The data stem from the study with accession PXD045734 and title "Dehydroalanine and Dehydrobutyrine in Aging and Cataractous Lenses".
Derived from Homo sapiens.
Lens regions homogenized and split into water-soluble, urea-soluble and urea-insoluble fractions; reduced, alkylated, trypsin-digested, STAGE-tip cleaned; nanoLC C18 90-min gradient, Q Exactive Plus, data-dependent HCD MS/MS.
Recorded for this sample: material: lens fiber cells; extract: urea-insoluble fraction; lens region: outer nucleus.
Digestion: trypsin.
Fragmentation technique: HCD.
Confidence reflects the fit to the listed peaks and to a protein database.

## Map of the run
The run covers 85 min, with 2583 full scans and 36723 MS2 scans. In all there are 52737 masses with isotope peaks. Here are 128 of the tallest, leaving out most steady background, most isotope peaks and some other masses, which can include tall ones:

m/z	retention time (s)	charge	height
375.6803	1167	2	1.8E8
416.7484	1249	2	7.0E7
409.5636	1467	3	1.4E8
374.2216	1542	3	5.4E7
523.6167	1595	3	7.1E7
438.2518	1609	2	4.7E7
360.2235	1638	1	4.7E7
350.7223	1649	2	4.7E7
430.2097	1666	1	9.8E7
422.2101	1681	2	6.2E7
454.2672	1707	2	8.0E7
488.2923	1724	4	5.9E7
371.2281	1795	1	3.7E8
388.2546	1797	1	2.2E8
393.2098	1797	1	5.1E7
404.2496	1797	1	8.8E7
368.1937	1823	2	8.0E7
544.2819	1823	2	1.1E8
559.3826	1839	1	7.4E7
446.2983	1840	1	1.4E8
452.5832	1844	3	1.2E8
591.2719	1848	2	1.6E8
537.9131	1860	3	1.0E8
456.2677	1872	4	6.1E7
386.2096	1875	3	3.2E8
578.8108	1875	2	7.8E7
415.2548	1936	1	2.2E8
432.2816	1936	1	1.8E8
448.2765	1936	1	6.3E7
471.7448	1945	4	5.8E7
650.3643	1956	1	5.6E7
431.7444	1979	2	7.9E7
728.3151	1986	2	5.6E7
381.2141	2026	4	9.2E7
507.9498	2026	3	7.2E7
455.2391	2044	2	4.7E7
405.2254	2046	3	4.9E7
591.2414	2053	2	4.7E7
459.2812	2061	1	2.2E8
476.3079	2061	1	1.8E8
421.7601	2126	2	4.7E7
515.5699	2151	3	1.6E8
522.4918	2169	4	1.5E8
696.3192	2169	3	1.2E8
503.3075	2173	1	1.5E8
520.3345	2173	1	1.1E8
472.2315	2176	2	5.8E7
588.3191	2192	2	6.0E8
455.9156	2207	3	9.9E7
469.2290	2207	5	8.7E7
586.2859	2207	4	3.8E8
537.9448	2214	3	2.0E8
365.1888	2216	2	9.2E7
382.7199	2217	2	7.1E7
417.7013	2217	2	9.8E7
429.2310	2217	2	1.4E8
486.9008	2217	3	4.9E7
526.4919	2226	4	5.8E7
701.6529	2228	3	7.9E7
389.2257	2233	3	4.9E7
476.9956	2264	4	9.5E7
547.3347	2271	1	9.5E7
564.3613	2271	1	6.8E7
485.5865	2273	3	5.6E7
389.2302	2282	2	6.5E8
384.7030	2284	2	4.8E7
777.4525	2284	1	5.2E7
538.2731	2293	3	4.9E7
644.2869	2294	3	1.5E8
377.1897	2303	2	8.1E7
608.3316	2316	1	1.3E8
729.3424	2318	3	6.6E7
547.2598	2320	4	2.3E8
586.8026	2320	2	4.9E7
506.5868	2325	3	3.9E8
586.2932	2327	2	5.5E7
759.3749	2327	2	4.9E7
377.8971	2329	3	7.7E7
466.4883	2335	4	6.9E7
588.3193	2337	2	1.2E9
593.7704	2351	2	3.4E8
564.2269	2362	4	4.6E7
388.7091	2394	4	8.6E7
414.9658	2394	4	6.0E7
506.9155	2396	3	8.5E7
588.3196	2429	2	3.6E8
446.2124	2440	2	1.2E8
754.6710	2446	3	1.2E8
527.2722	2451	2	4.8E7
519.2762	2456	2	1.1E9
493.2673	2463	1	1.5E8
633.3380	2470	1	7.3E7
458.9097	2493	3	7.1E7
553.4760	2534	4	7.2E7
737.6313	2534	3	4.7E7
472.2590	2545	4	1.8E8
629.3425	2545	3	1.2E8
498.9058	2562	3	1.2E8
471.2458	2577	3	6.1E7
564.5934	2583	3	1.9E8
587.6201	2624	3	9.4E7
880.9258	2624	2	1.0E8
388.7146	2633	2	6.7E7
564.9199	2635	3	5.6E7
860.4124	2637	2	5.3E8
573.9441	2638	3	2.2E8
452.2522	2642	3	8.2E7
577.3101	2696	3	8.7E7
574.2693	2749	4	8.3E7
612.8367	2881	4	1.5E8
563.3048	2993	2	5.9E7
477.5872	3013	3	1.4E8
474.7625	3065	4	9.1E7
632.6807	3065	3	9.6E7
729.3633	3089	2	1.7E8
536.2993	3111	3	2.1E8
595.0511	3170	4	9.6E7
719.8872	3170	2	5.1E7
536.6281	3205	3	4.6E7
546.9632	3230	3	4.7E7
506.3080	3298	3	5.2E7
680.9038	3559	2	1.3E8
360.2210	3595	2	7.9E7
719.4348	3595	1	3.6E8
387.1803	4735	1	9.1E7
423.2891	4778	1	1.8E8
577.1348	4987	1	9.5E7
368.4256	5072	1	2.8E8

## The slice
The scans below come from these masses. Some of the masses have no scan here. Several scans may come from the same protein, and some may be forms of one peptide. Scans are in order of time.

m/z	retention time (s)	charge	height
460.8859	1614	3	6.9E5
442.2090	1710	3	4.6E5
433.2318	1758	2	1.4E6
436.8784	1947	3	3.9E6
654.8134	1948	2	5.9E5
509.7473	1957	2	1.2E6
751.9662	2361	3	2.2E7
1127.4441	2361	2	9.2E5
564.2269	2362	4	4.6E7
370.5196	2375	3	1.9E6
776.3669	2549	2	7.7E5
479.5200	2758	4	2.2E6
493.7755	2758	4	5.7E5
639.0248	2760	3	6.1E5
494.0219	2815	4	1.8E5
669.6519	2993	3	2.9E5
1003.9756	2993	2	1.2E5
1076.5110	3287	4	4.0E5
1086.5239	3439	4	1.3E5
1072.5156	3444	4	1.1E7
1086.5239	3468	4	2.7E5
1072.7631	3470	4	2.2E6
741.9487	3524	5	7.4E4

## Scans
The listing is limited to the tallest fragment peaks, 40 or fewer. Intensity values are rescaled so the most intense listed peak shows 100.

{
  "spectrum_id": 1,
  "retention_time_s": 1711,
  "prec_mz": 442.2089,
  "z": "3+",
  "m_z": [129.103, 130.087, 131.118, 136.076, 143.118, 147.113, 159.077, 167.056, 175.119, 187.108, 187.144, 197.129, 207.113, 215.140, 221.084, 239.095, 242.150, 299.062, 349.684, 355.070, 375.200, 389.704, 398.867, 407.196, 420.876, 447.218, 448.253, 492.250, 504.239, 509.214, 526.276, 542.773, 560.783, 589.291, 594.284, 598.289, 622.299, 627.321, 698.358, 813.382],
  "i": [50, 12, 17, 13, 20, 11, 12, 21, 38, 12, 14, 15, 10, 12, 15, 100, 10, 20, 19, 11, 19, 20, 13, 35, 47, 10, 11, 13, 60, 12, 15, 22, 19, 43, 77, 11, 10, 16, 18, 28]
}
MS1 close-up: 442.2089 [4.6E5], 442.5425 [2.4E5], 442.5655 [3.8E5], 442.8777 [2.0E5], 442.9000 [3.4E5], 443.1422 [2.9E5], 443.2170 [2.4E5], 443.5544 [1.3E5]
Call: M[Oxidation]GLNDRLSSC[Carbamidomethyl]R [0.99]
From: Gamma-crystallin S (CRYGS, P22914)
Fragment assignments:
  175.119 y1
  389.704 y6++
  420.876 precursor-CH4SO+++
  447.218 y7++
  504.239 y8++
  509.214 y4
  560.783 y9++
  589.291 y10++
  622.299 y5

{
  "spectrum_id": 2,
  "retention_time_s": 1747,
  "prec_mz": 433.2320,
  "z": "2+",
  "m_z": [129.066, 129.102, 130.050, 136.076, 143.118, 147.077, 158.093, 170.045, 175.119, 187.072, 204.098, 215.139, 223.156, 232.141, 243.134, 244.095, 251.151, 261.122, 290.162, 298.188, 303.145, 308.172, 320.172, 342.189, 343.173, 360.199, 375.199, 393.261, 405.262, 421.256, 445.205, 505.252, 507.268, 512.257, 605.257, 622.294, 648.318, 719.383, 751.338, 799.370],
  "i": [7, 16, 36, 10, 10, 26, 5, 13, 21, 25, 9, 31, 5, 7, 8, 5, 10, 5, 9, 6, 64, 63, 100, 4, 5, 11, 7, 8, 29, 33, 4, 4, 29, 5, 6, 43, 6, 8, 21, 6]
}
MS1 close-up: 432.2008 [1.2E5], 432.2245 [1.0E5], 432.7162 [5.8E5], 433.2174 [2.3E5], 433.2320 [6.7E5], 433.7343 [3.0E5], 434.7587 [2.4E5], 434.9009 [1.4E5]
Call: AVHLPSGGQ [0.99]
From: Gamma-crystallin S (CRYGS, P22914)
Fragment assignments:
  129.066 y1-H2O
  130.050 y1-NH3
  143.118 a2
  147.077 y1
  187.072 y2-NH3
  204.098 y2
  244.095 y3-NH3
  261.122 y3
  290.162 b3-H2O
  308.172 b3
  360.199 b8++
  393.261 a4
  421.256 b4
  445.205 y5
  719.383 b8

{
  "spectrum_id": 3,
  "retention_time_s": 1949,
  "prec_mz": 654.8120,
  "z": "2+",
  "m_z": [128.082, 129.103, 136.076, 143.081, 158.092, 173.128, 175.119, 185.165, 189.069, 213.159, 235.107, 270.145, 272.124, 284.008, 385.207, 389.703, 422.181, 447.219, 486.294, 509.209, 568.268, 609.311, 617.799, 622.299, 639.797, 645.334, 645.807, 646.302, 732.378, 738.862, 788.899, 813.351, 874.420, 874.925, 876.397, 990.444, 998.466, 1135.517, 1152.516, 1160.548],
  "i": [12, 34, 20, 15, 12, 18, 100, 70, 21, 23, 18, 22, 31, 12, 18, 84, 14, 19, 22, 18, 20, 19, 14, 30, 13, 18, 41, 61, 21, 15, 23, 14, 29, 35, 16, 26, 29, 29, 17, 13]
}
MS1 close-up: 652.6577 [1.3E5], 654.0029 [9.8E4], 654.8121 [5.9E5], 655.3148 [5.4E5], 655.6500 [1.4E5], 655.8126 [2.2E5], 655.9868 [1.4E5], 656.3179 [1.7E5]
Against scan 1, the neutral mass is about 16.00 Da lighter. Shared peaks include that scan's y1, y4, y5, y6++ and y7++.
Call: MGLNDRLSSC[Carbamidomethyl]R [0.99]
From: Gamma-crystallin S (CRYGS, P22914)
Fragment assignments:
  158.092 y1-NH3
  175.119 y1
  189.069 b2
  389.703 y6++
  422.181 y3
  447.219 y7++
  509.209 y4
  622.299 y5
  645.807 precursor-H2O++
  646.302 precursor-NH3++
  876.397 y7-NH3
  990.444 y8-NH3
  1160.548 y10-NH3

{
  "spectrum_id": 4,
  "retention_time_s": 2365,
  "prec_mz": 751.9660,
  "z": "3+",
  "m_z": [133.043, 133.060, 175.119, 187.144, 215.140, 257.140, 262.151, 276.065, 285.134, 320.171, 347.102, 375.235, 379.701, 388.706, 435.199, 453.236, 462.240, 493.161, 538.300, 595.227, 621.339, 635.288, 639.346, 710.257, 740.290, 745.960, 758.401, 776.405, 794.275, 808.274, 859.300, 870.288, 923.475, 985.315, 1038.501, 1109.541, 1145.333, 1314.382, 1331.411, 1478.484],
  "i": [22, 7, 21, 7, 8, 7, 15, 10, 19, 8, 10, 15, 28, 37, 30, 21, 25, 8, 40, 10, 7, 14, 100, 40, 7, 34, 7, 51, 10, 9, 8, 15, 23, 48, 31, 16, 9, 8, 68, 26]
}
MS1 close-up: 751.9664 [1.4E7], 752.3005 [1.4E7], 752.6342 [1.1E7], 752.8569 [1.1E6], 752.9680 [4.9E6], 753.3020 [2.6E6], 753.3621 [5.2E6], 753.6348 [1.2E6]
Call: RYDC[Carbamidomethyl]DC[Carbamidomethyl]DC[Carbamidomethyl]ADFHTYLSR [0.99]
From: Gamma-crystallin S (CRYGS, P22914)
Fragment assignments:
  133.043 imm(C(cam))
  175.119 y1
  257.140 internal FH-CO
  262.151 y2
  276.065 internal DC[Carbamidomethyl]
  285.134 internal FH
  320.171 b2
  347.102 internal DC[Carbamidomethyl]A
  375.235 y3
  379.701 y6-H2O++
  388.706 y6++
  435.199 b3
  453.236 y7-H2O++
  462.240 y7++
  493.161 b7++
  538.300 y4
  595.227 b4
  621.339 y5-H2O
  635.288 y10++
  639.346 y5
  710.257 b5
  745.960 precursor-H2O+++
  758.401 y6-H2O
  776.405 y6
  808.274 b12++
  870.288 b6
  923.475 y7
  985.315 b7
  1038.501 y8
  1109.541 y9
  1314.382 b10-NH3
  1331.411 b10
  1478.484 b11

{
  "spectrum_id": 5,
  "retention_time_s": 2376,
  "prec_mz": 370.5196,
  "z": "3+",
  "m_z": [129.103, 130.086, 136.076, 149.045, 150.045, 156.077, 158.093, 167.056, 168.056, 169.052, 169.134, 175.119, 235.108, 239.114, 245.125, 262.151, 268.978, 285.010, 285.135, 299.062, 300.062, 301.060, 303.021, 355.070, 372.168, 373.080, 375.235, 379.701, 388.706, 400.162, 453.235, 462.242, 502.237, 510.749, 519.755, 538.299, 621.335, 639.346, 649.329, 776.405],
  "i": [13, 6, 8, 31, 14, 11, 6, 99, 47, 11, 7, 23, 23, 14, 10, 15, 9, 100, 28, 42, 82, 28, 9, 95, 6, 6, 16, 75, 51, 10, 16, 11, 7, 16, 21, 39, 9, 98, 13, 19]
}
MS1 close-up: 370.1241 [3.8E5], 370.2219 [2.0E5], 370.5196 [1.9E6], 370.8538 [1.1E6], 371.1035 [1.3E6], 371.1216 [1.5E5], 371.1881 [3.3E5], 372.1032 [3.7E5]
Compared with scan 4, this peptide measures about 1144.34 Da lighter. Recurring here: scan 4's y1, y2, y3, y4, y5, y6, y6++ and y7++.
Call: ADFHTYLSR [0.99]
From: Gamma-crystallin S (CRYGS, P22914)
Fragment assignments:
  136.076 imm(Y)
  158.093 y1-NH3
  175.119 y1
  245.125 y2-NH3
  262.151 y2
  375.235 y3
  379.701 y6-H2O++
  388.706 y6++
  400.162 internal DFH
  453.235 y7-H2O++
  462.242 y7++
  510.749 y8-H2O++
  519.755 y8++
  538.299 y4
  621.335 y5-H2O
  639.346 y5
  776.405 y6

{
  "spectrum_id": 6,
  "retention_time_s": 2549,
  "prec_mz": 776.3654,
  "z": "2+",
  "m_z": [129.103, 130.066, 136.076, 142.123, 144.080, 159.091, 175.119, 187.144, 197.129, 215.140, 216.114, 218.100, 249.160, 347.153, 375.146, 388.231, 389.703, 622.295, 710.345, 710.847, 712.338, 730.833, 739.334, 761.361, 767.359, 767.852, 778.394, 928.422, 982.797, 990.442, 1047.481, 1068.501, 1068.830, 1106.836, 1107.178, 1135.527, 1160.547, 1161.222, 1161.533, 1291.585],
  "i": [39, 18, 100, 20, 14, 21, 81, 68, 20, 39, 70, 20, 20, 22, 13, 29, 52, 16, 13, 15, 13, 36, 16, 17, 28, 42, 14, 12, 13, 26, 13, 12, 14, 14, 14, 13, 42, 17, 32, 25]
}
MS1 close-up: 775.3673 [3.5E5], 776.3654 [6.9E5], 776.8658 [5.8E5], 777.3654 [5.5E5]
Call: [Carbamidomethyl]-WMGLNDRLSSC[Carbamidomethyl]R [0.40]
From: Gamma-crystallin S (CRYGS, P22914), if the peptide is right
Fragment assignments:
  159.091 imm(W)
  175.119 y1
  216.114 a1
  347.153 a2
  375.146 b2
  389.703 y6++
  622.295 y5
  761.361 y6-NH3
  767.359 precursor-H2O++
  767.852 precursor-NH3++
  778.394 y6
  990.442 y8-NH3
  1160.547 y10-NH3
  1291.585 y11-NH3

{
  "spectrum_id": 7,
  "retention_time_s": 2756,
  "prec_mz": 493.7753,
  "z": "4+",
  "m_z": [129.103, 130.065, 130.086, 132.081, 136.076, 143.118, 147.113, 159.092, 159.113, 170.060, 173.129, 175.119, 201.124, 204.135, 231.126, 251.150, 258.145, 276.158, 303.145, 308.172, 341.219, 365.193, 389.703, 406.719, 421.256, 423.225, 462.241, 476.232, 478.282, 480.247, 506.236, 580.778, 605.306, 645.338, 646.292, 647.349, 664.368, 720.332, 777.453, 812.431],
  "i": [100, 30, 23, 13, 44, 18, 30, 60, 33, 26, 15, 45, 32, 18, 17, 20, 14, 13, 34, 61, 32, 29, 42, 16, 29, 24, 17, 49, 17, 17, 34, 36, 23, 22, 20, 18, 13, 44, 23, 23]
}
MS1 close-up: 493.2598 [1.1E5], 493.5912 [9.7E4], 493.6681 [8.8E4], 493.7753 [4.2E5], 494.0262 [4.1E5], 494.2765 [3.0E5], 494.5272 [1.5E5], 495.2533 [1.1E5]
Call: no reliable match

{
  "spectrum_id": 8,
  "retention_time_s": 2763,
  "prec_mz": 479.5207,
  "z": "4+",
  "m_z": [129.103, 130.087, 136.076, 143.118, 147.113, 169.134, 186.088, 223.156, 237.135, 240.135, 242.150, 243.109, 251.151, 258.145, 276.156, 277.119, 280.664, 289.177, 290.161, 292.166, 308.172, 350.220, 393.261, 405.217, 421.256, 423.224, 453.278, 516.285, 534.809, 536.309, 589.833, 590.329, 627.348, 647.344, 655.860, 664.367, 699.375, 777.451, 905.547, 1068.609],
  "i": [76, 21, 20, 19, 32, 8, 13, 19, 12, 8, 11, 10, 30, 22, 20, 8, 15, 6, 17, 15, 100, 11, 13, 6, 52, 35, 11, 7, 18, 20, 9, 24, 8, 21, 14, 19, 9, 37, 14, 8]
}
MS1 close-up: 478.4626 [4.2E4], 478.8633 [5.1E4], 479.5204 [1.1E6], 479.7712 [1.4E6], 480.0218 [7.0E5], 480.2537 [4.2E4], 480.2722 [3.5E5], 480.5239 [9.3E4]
Call: AVHLPSGGQYKIQIFEK [0.99]
From: Gamma-crystallin S (CRYGS, P22914)
Fragment assignments:
  129.103 y1-H2O
  130.087 y1-NH3
  136.076 imm(Y)
  143.118 a2
  147.113 y1
  186.088 internal GQ
  223.156 internal HL-CO
  237.135 internal VH
  242.150 internal IQ
  243.109 internal GGQ
  251.151 internal HL
  258.145 y2-H2O
  276.156 y2
  277.119 internal FE
  290.161 b3-H2O
  292.166 internal YK
  308.172 b3
  350.220 internal VHL
  393.261 a4
  405.217 y3-H2O
  421.256 b4
  423.224 y3
  453.278 y7++
  534.809 y8++
  536.309 y4
  589.833 y9-H2O++
  590.329 y9-NH3++
  627.348 y10++
  647.344 y5-NH3
  655.860 y11++
  664.367 y5
  699.375 y12++
  777.451 y6
  905.547 y7
  1068.609 y8

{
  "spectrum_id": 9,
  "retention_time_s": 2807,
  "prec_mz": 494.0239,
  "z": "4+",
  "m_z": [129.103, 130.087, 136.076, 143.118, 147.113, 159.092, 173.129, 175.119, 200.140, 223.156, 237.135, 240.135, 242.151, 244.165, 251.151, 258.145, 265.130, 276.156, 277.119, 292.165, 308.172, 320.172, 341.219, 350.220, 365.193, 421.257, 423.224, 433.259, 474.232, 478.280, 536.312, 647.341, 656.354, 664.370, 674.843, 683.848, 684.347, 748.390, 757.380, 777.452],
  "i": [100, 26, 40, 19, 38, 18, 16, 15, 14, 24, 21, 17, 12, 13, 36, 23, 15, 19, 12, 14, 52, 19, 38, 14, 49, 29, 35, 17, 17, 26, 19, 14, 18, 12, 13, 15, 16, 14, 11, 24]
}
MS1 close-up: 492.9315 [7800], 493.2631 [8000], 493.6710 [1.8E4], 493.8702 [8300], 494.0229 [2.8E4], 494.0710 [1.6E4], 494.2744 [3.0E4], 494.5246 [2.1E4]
Compared with scan 8, this peptide measures about 58.01 Da heavier. Recurring here: scan 8's b3, b4, y1, y2, y3, y4, y5 and y6. Moved by the same mass, divided by the ion's charge: scan 8's y10++ to 656.354.
Call: AVHLPSGGQYK[Carboxymethyl]IQIFEK [0.70]
From: Gamma-crystallin S (CRYGS, P22914), if the peptide is right
Fragment assignments:
  129.103 y1-H2O
  130.087 y1-NH3
  136.076 imm(Y)
  143.118 a2
  147.113 y1
  258.145 y2-H2O
  276.156 y2
  308.172 b3
  350.220 internal VHL
  421.257 b4
  423.224 y3
  536.312 y4
  647.341 y5-NH3
  656.354 y10++
  664.370 y5
  777.452 y6

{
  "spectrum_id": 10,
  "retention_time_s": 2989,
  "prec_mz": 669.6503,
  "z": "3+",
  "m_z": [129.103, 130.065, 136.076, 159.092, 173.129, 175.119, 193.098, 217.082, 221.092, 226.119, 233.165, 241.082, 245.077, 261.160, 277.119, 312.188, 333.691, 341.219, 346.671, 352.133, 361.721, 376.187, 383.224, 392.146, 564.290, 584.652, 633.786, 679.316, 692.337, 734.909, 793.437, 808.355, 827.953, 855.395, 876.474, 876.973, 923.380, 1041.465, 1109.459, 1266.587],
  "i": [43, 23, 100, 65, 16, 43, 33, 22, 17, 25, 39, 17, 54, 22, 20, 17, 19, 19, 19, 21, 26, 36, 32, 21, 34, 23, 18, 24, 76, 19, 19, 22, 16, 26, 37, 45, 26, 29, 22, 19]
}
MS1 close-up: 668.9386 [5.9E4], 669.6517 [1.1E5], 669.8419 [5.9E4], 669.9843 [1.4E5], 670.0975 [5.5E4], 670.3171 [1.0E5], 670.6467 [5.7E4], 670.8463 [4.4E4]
Call: GYMYILPQGEYPEYQR [0.90]
From: Gamma-crystallin S (CRYGS, P22914)
Fragment assignments:
  136.076 imm(Y)
  175.119 y1
  193.098 a2
  221.092 b2
  346.671 y5++
  352.133 b3
  633.786 y10++
  692.337 y5
  855.395 y6
  1041.465 y8
  1266.587 y10

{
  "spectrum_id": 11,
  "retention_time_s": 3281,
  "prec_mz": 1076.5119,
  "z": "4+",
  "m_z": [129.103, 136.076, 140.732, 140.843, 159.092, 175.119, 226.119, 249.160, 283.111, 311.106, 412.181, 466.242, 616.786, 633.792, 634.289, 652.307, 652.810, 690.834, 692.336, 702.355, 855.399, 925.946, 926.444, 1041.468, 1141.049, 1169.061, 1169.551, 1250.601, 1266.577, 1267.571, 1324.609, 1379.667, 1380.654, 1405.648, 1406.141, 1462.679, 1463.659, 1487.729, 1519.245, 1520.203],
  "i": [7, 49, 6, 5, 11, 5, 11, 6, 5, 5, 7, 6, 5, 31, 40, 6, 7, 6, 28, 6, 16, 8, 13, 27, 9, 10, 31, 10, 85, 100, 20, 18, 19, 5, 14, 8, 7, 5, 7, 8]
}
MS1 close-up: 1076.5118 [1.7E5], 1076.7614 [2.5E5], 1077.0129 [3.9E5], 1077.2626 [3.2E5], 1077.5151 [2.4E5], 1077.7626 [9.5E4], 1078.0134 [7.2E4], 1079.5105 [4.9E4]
Relative to scan 10, the neutral mass is about 2296.09 Da heavier. Recurring here: scan 10's y1, y5, y6, y8, y10 and y10++.
Call: C[Carbamidomethyl]NSIKVEGGTWAVYERPN[Deamidated]FAGYM[Oxidation]YILPQGEYPEYQR [0.70]
From: Gamma-crystallin S (CRYGS, P22914), if the peptide is right
Fragment assignments:
  136.076 imm(Y)
  159.092 imm(W)
  175.119 y1
  226.119 internal PQ
  283.111 internal YM[Oxidation]-CO
  311.106 internal YM[Oxidation]
  412.181 internal PQGE
  466.242 y3
  616.786 b11++
  633.792 y10++
  634.289 y10++ iso1
  652.307 b12++
  652.810 b12++ iso1
  692.336 y5
  702.355 b6
  855.399 y6
  925.946 b16++
  926.444 b16++ iso1
  1041.468 y8
  1141.049 b20++
  1169.551 b21++
  1266.577 y10
  1267.571 y10 iso1
  1324.609 b23++
  1379.667 y11
  1406.141 b24++
  1462.679 b25++

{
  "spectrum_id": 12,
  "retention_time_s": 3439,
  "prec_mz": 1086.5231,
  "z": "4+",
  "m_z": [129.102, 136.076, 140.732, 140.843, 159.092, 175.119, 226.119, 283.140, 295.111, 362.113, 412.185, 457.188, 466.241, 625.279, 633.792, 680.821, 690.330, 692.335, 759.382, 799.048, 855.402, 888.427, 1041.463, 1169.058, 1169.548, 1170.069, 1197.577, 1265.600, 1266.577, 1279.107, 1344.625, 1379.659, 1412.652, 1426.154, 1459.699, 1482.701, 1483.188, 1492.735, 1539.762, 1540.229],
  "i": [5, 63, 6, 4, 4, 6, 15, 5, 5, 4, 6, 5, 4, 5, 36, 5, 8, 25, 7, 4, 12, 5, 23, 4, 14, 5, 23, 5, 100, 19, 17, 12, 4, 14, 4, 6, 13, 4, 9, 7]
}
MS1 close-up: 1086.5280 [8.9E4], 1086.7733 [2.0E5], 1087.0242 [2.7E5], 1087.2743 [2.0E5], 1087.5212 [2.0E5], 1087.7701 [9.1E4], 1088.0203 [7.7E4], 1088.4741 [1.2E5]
Call: C[Carbamidomethyl]NSIK[Carbamidomethyl]VEGGTWAVYERPNFAGYMYILPQGEYPEYQR [0.40]
From: Gamma-crystallin S (CRYGS, P22914), if the peptide is right
Fragment assignments:
  136.076 imm(Y)
  159.092 imm(W)
  175.119 y1
  226.119 internal PQ
  283.140 internal PQG
  295.111 internal YM
  362.113 b3
  412.185 internal PQGE
  457.188 b4-H2O
  466.241 y3
  625.279 y10-NH3++
  633.792 y10++
  680.821 b12++
  690.330 y11++
  692.335 y5
  759.382 b6
  855.402 y6
  888.427 b7
  1041.463 y8
  1169.058 b20++
  1197.577 b21++
  1266.577 y10
  1279.107 b22++
  1344.625 b23++
  1379.659 y11
  1426.154 b24++
  1459.699 b13
  1482.701 b25++
  1492.735 y12

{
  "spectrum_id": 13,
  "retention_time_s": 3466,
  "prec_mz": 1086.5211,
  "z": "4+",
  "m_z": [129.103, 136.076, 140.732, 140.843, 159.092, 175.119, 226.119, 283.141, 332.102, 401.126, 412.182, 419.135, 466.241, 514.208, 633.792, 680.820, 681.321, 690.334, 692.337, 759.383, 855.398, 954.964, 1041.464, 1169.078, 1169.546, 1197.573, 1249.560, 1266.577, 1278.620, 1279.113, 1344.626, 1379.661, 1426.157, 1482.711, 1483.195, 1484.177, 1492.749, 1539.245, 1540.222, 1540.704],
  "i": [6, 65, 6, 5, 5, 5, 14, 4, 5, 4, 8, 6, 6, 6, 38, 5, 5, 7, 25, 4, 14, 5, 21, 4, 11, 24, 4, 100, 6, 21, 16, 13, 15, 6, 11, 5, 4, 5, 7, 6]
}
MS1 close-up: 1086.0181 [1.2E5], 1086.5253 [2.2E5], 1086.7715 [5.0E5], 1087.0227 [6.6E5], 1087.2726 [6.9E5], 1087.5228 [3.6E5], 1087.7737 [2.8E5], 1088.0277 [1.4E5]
Call: [Carbamidomethyl]-C[Carbamidomethyl]NSIKVEGGTWAVYERPNFAGYMYILPQGEYPEYQR [0.35]
From: Gamma-crystallin S (CRYGS, P22914), if the peptide is right
Fragment assignments:
  136.076 imm(Y)
  159.092 imm(W)
  175.119 y1
  226.119 internal PQ
  283.141 internal PQG
  332.102 b2
  401.126 b3-H2O
  412.182 internal PQGE
  419.135 b3
  466.241 y3
  514.208 b4-H2O
  633.792 y10++
  680.820 b12++
  681.321 b12++ iso1
  690.334 y11++
  692.337 y5
  759.383 b6
  855.398 y6
  1041.464 y8
  1197.573 b21++
  1249.560 y10-NH3
  1266.577 y10
  1279.113 b22++
  1344.626 b23++
  1379.661 y11
  1426.157 b24++
  1483.195 y24-H2O++
  1492.749 y12
  1539.245 b26++

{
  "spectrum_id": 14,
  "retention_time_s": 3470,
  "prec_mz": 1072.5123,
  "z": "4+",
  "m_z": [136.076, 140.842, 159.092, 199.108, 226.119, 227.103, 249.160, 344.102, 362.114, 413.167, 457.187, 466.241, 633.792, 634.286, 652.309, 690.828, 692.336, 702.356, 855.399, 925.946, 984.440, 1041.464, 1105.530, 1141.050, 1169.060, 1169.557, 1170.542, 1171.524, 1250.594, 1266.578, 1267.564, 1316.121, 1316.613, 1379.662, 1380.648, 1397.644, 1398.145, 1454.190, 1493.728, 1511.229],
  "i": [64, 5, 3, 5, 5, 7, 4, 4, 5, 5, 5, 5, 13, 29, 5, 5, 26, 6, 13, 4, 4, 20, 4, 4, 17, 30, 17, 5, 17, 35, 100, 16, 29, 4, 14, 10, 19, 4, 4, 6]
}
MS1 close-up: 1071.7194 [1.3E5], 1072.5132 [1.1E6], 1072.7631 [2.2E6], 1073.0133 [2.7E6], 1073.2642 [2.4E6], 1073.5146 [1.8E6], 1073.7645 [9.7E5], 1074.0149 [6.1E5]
Compared with scan 10, this peptide measures about 2280.09 Da heavier. The peaks in common include scan 10's y5, y6 and y8.
Call: C[Carbamidomethyl]NSIKVEGGTWAVYERPNFAGYMYILPQ[Deamidated]GEYPEYQR [0.80]
From: Gamma-crystallin S (CRYGS, P22914), if the peptide is right
Fragment assignments:
  136.076 imm(Y)
  159.092 imm(W)
  199.108 internal PQ[Deamidated]-CO
  227.103 internal PQ[Deamidated]
  344.102 b3-H2O
  362.114 b3
  413.167 internal PQ[Deamidated]GE
  457.187 b4-H2O
  466.241 y3
  634.286 y10++
  652.309 b12++
  690.828 y11++
  692.336 y5
  702.356 b6
  855.399 y6
  925.946 b16++
  984.440 y7
  1041.464 y8
  1169.060 b21++
  1169.557 b21++ iso1
  1170.542 y19++
  1250.594 b22++
  1267.564 y10
  1316.121 b23++
  1316.613 b23++ iso1
  1380.648 y11
  1397.644 b24++
  1398.145 b24++ iso1
  1454.190 b25++
  1493.728 y12

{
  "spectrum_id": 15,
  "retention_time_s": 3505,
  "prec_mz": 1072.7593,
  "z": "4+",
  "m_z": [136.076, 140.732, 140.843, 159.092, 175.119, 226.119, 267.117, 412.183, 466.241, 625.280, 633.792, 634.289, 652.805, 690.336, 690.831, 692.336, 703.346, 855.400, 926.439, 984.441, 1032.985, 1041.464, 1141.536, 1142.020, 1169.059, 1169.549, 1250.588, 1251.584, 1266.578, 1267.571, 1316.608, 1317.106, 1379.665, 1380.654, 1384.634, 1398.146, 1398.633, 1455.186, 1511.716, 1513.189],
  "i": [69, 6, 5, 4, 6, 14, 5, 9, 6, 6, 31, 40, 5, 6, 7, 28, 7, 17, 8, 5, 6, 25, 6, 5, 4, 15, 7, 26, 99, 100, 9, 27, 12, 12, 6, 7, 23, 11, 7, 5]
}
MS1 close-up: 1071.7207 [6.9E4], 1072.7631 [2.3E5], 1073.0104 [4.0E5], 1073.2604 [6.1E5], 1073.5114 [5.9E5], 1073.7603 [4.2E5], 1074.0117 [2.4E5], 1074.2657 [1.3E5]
Compared with scan 10, the neutral mass is about 2281.08 Da heavier. Recurring here: scan 10's y1, y5, y6, y8, y10 and y10++.
Call: C[Carbamidomethyl]N[Deamidated]SIKVEGGTWAVYERPN[Deamidated]FAGYMYILPQGEYPEYQR [0.80]
From: Gamma-crystallin S (CRYGS, P22914), if the peptide is right
Fragment assignments:
  136.076 imm(Y)
  159.092 imm(W)
  175.119 y1
  226.119 internal PQ
  412.183 internal PQGE
  466.241 y3
  625.280 y10-NH3++
  633.792 y10++
  634.289 y10++ iso1
  652.805 b12++
  690.336 y11++
  692.336 y5
  703.346 b6
  855.400 y6
  926.439 b16++
  984.441 y7
  1041.464 y8
  1141.536 b20++
  1251.584 b22++
  1266.578 y10
  1267.571 y10 iso1
  1317.106 b23++
  1379.665 y11
  1398.633 b24++
  1455.186 b25++
  1511.716 b26++

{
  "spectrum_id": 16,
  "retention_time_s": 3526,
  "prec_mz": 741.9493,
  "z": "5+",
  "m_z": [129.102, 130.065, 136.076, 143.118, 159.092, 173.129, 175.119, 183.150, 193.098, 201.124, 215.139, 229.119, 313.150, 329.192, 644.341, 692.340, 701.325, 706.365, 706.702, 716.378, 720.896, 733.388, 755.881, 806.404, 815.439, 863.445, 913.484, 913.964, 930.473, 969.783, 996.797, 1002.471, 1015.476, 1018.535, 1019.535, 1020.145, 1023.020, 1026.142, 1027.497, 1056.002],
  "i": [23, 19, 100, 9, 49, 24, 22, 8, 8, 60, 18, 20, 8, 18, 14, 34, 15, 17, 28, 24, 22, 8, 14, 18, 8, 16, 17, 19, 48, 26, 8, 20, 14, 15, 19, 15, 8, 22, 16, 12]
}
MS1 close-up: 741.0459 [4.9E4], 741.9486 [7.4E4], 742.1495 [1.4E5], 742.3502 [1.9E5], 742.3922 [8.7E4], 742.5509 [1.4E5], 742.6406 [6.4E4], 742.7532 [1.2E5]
Call: VEGGTWAVYERPNFAGYMYILPQGEYPEYQR with a sodium ion in place of a proton (+21.982 Da); the site is not settled [0.40]
From: Gamma-crystallin S (CRYGS, P22914), if the peptide is right
Fragment assignments:
  136.076 imm(Y)
  159.092 imm(W)
  175.119 y1
  201.124 a2
  229.119 b2
  692.340 y5
  701.325 b7
  1002.471 y24+++
  1026.142 y25+++

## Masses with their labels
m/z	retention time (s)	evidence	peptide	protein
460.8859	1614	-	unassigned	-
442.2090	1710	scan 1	M[Oxidation]GLNDRLSSC[Carbamidomethyl]R	CRYGS
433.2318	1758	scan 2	AVHLPSGGQ	CRYGS
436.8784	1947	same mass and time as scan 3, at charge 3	MGLNDRLSSC[Carbamidomethyl]R	CRYGS
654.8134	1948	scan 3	MGLNDRLSSC[Carbamidomethyl]R	CRYGS
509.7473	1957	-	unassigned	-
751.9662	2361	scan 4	RYDC[Carbamidomethyl]DC[Carbamidomethyl]DC[Carbamidomethyl]ADFHTYLSR	CRYGS
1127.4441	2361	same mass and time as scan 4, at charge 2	RYDC[Carbamidomethyl]DC[Carbamidomethyl]DC[Carbamidomethyl]ADFHTYLSR	CRYGS
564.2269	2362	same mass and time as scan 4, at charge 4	RYDC[Carbamidomethyl]DC[Carbamidomethyl]DC[Carbamidomethyl]ADFHTYLSR	CRYGS
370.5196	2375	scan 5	ADFHTYLSR	CRYGS
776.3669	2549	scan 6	[Carbamidomethyl]-WMGLNDRLSSC[Carbamidomethyl]R (only a guess)	CRYGS, if the peptide is right
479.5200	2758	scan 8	AVHLPSGGQYKIQIFEK	CRYGS
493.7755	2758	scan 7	unassigned	-
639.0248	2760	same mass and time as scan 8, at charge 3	AVHLPSGGQYKIQIFEK	CRYGS
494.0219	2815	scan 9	AVHLPSGGQYK[Carboxymethyl]IQIFEK (uncertain)	CRYGS, if the peptide is right
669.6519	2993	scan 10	GYMYILPQGEYPEYQR	CRYGS
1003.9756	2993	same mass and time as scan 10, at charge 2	GYMYILPQGEYPEYQR	CRYGS
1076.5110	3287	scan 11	C[Carbamidomethyl]NSIKVEGGTWAVYERPN[Deamidated]FAGYM[Oxidation]YILPQGEYPEYQR (uncertain)	CRYGS, if the peptide is right
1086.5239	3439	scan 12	C[Carbamidomethyl]NSIK[Carbamidomethyl]VEGGTWAVYERPNFAGYMYILPQGEYPEYQR (only a guess)	CRYGS, if the peptide is right
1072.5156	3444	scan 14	C[Carbamidomethyl]NSIKVEGGTWAVYERPNFAGYMYILPQ[Deamidated]GEYPEYQR (uncertain)	CRYGS, if the peptide is right
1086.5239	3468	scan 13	[Carbamidomethyl]-C[Carbamidomethyl]NSIKVEGGTWAVYERPNFAGYMYILPQGEYPEYQR (only a guess)	CRYGS, if the peptide is right
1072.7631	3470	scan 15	C[Carbamidomethyl]N[Deamidated]SIKVEGGTWAVYERPN[Deamidated]FAGYMYILPQGEYPEYQR (uncertain)	CRYGS, if the peptide is right
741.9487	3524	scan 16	VEGGTWAVYERPNFAGYMYILPQGEYPEYQR + a sodium ion in place of a proton (+21.982 Da) (site open) (only a guess)	CRYGS, if the peptide is right

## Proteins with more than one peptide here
- Scans 1, 2, 3, 4, 5, 8 and 10: 6 peptides of Gamma-crystallin S (CRYGS, P22914). These scans cover residues 20-36, 57-72 and 74-101 of its 178 residues. Scans 6, 9, 11, 12, 13, 14, 15 and 16 may belong here too.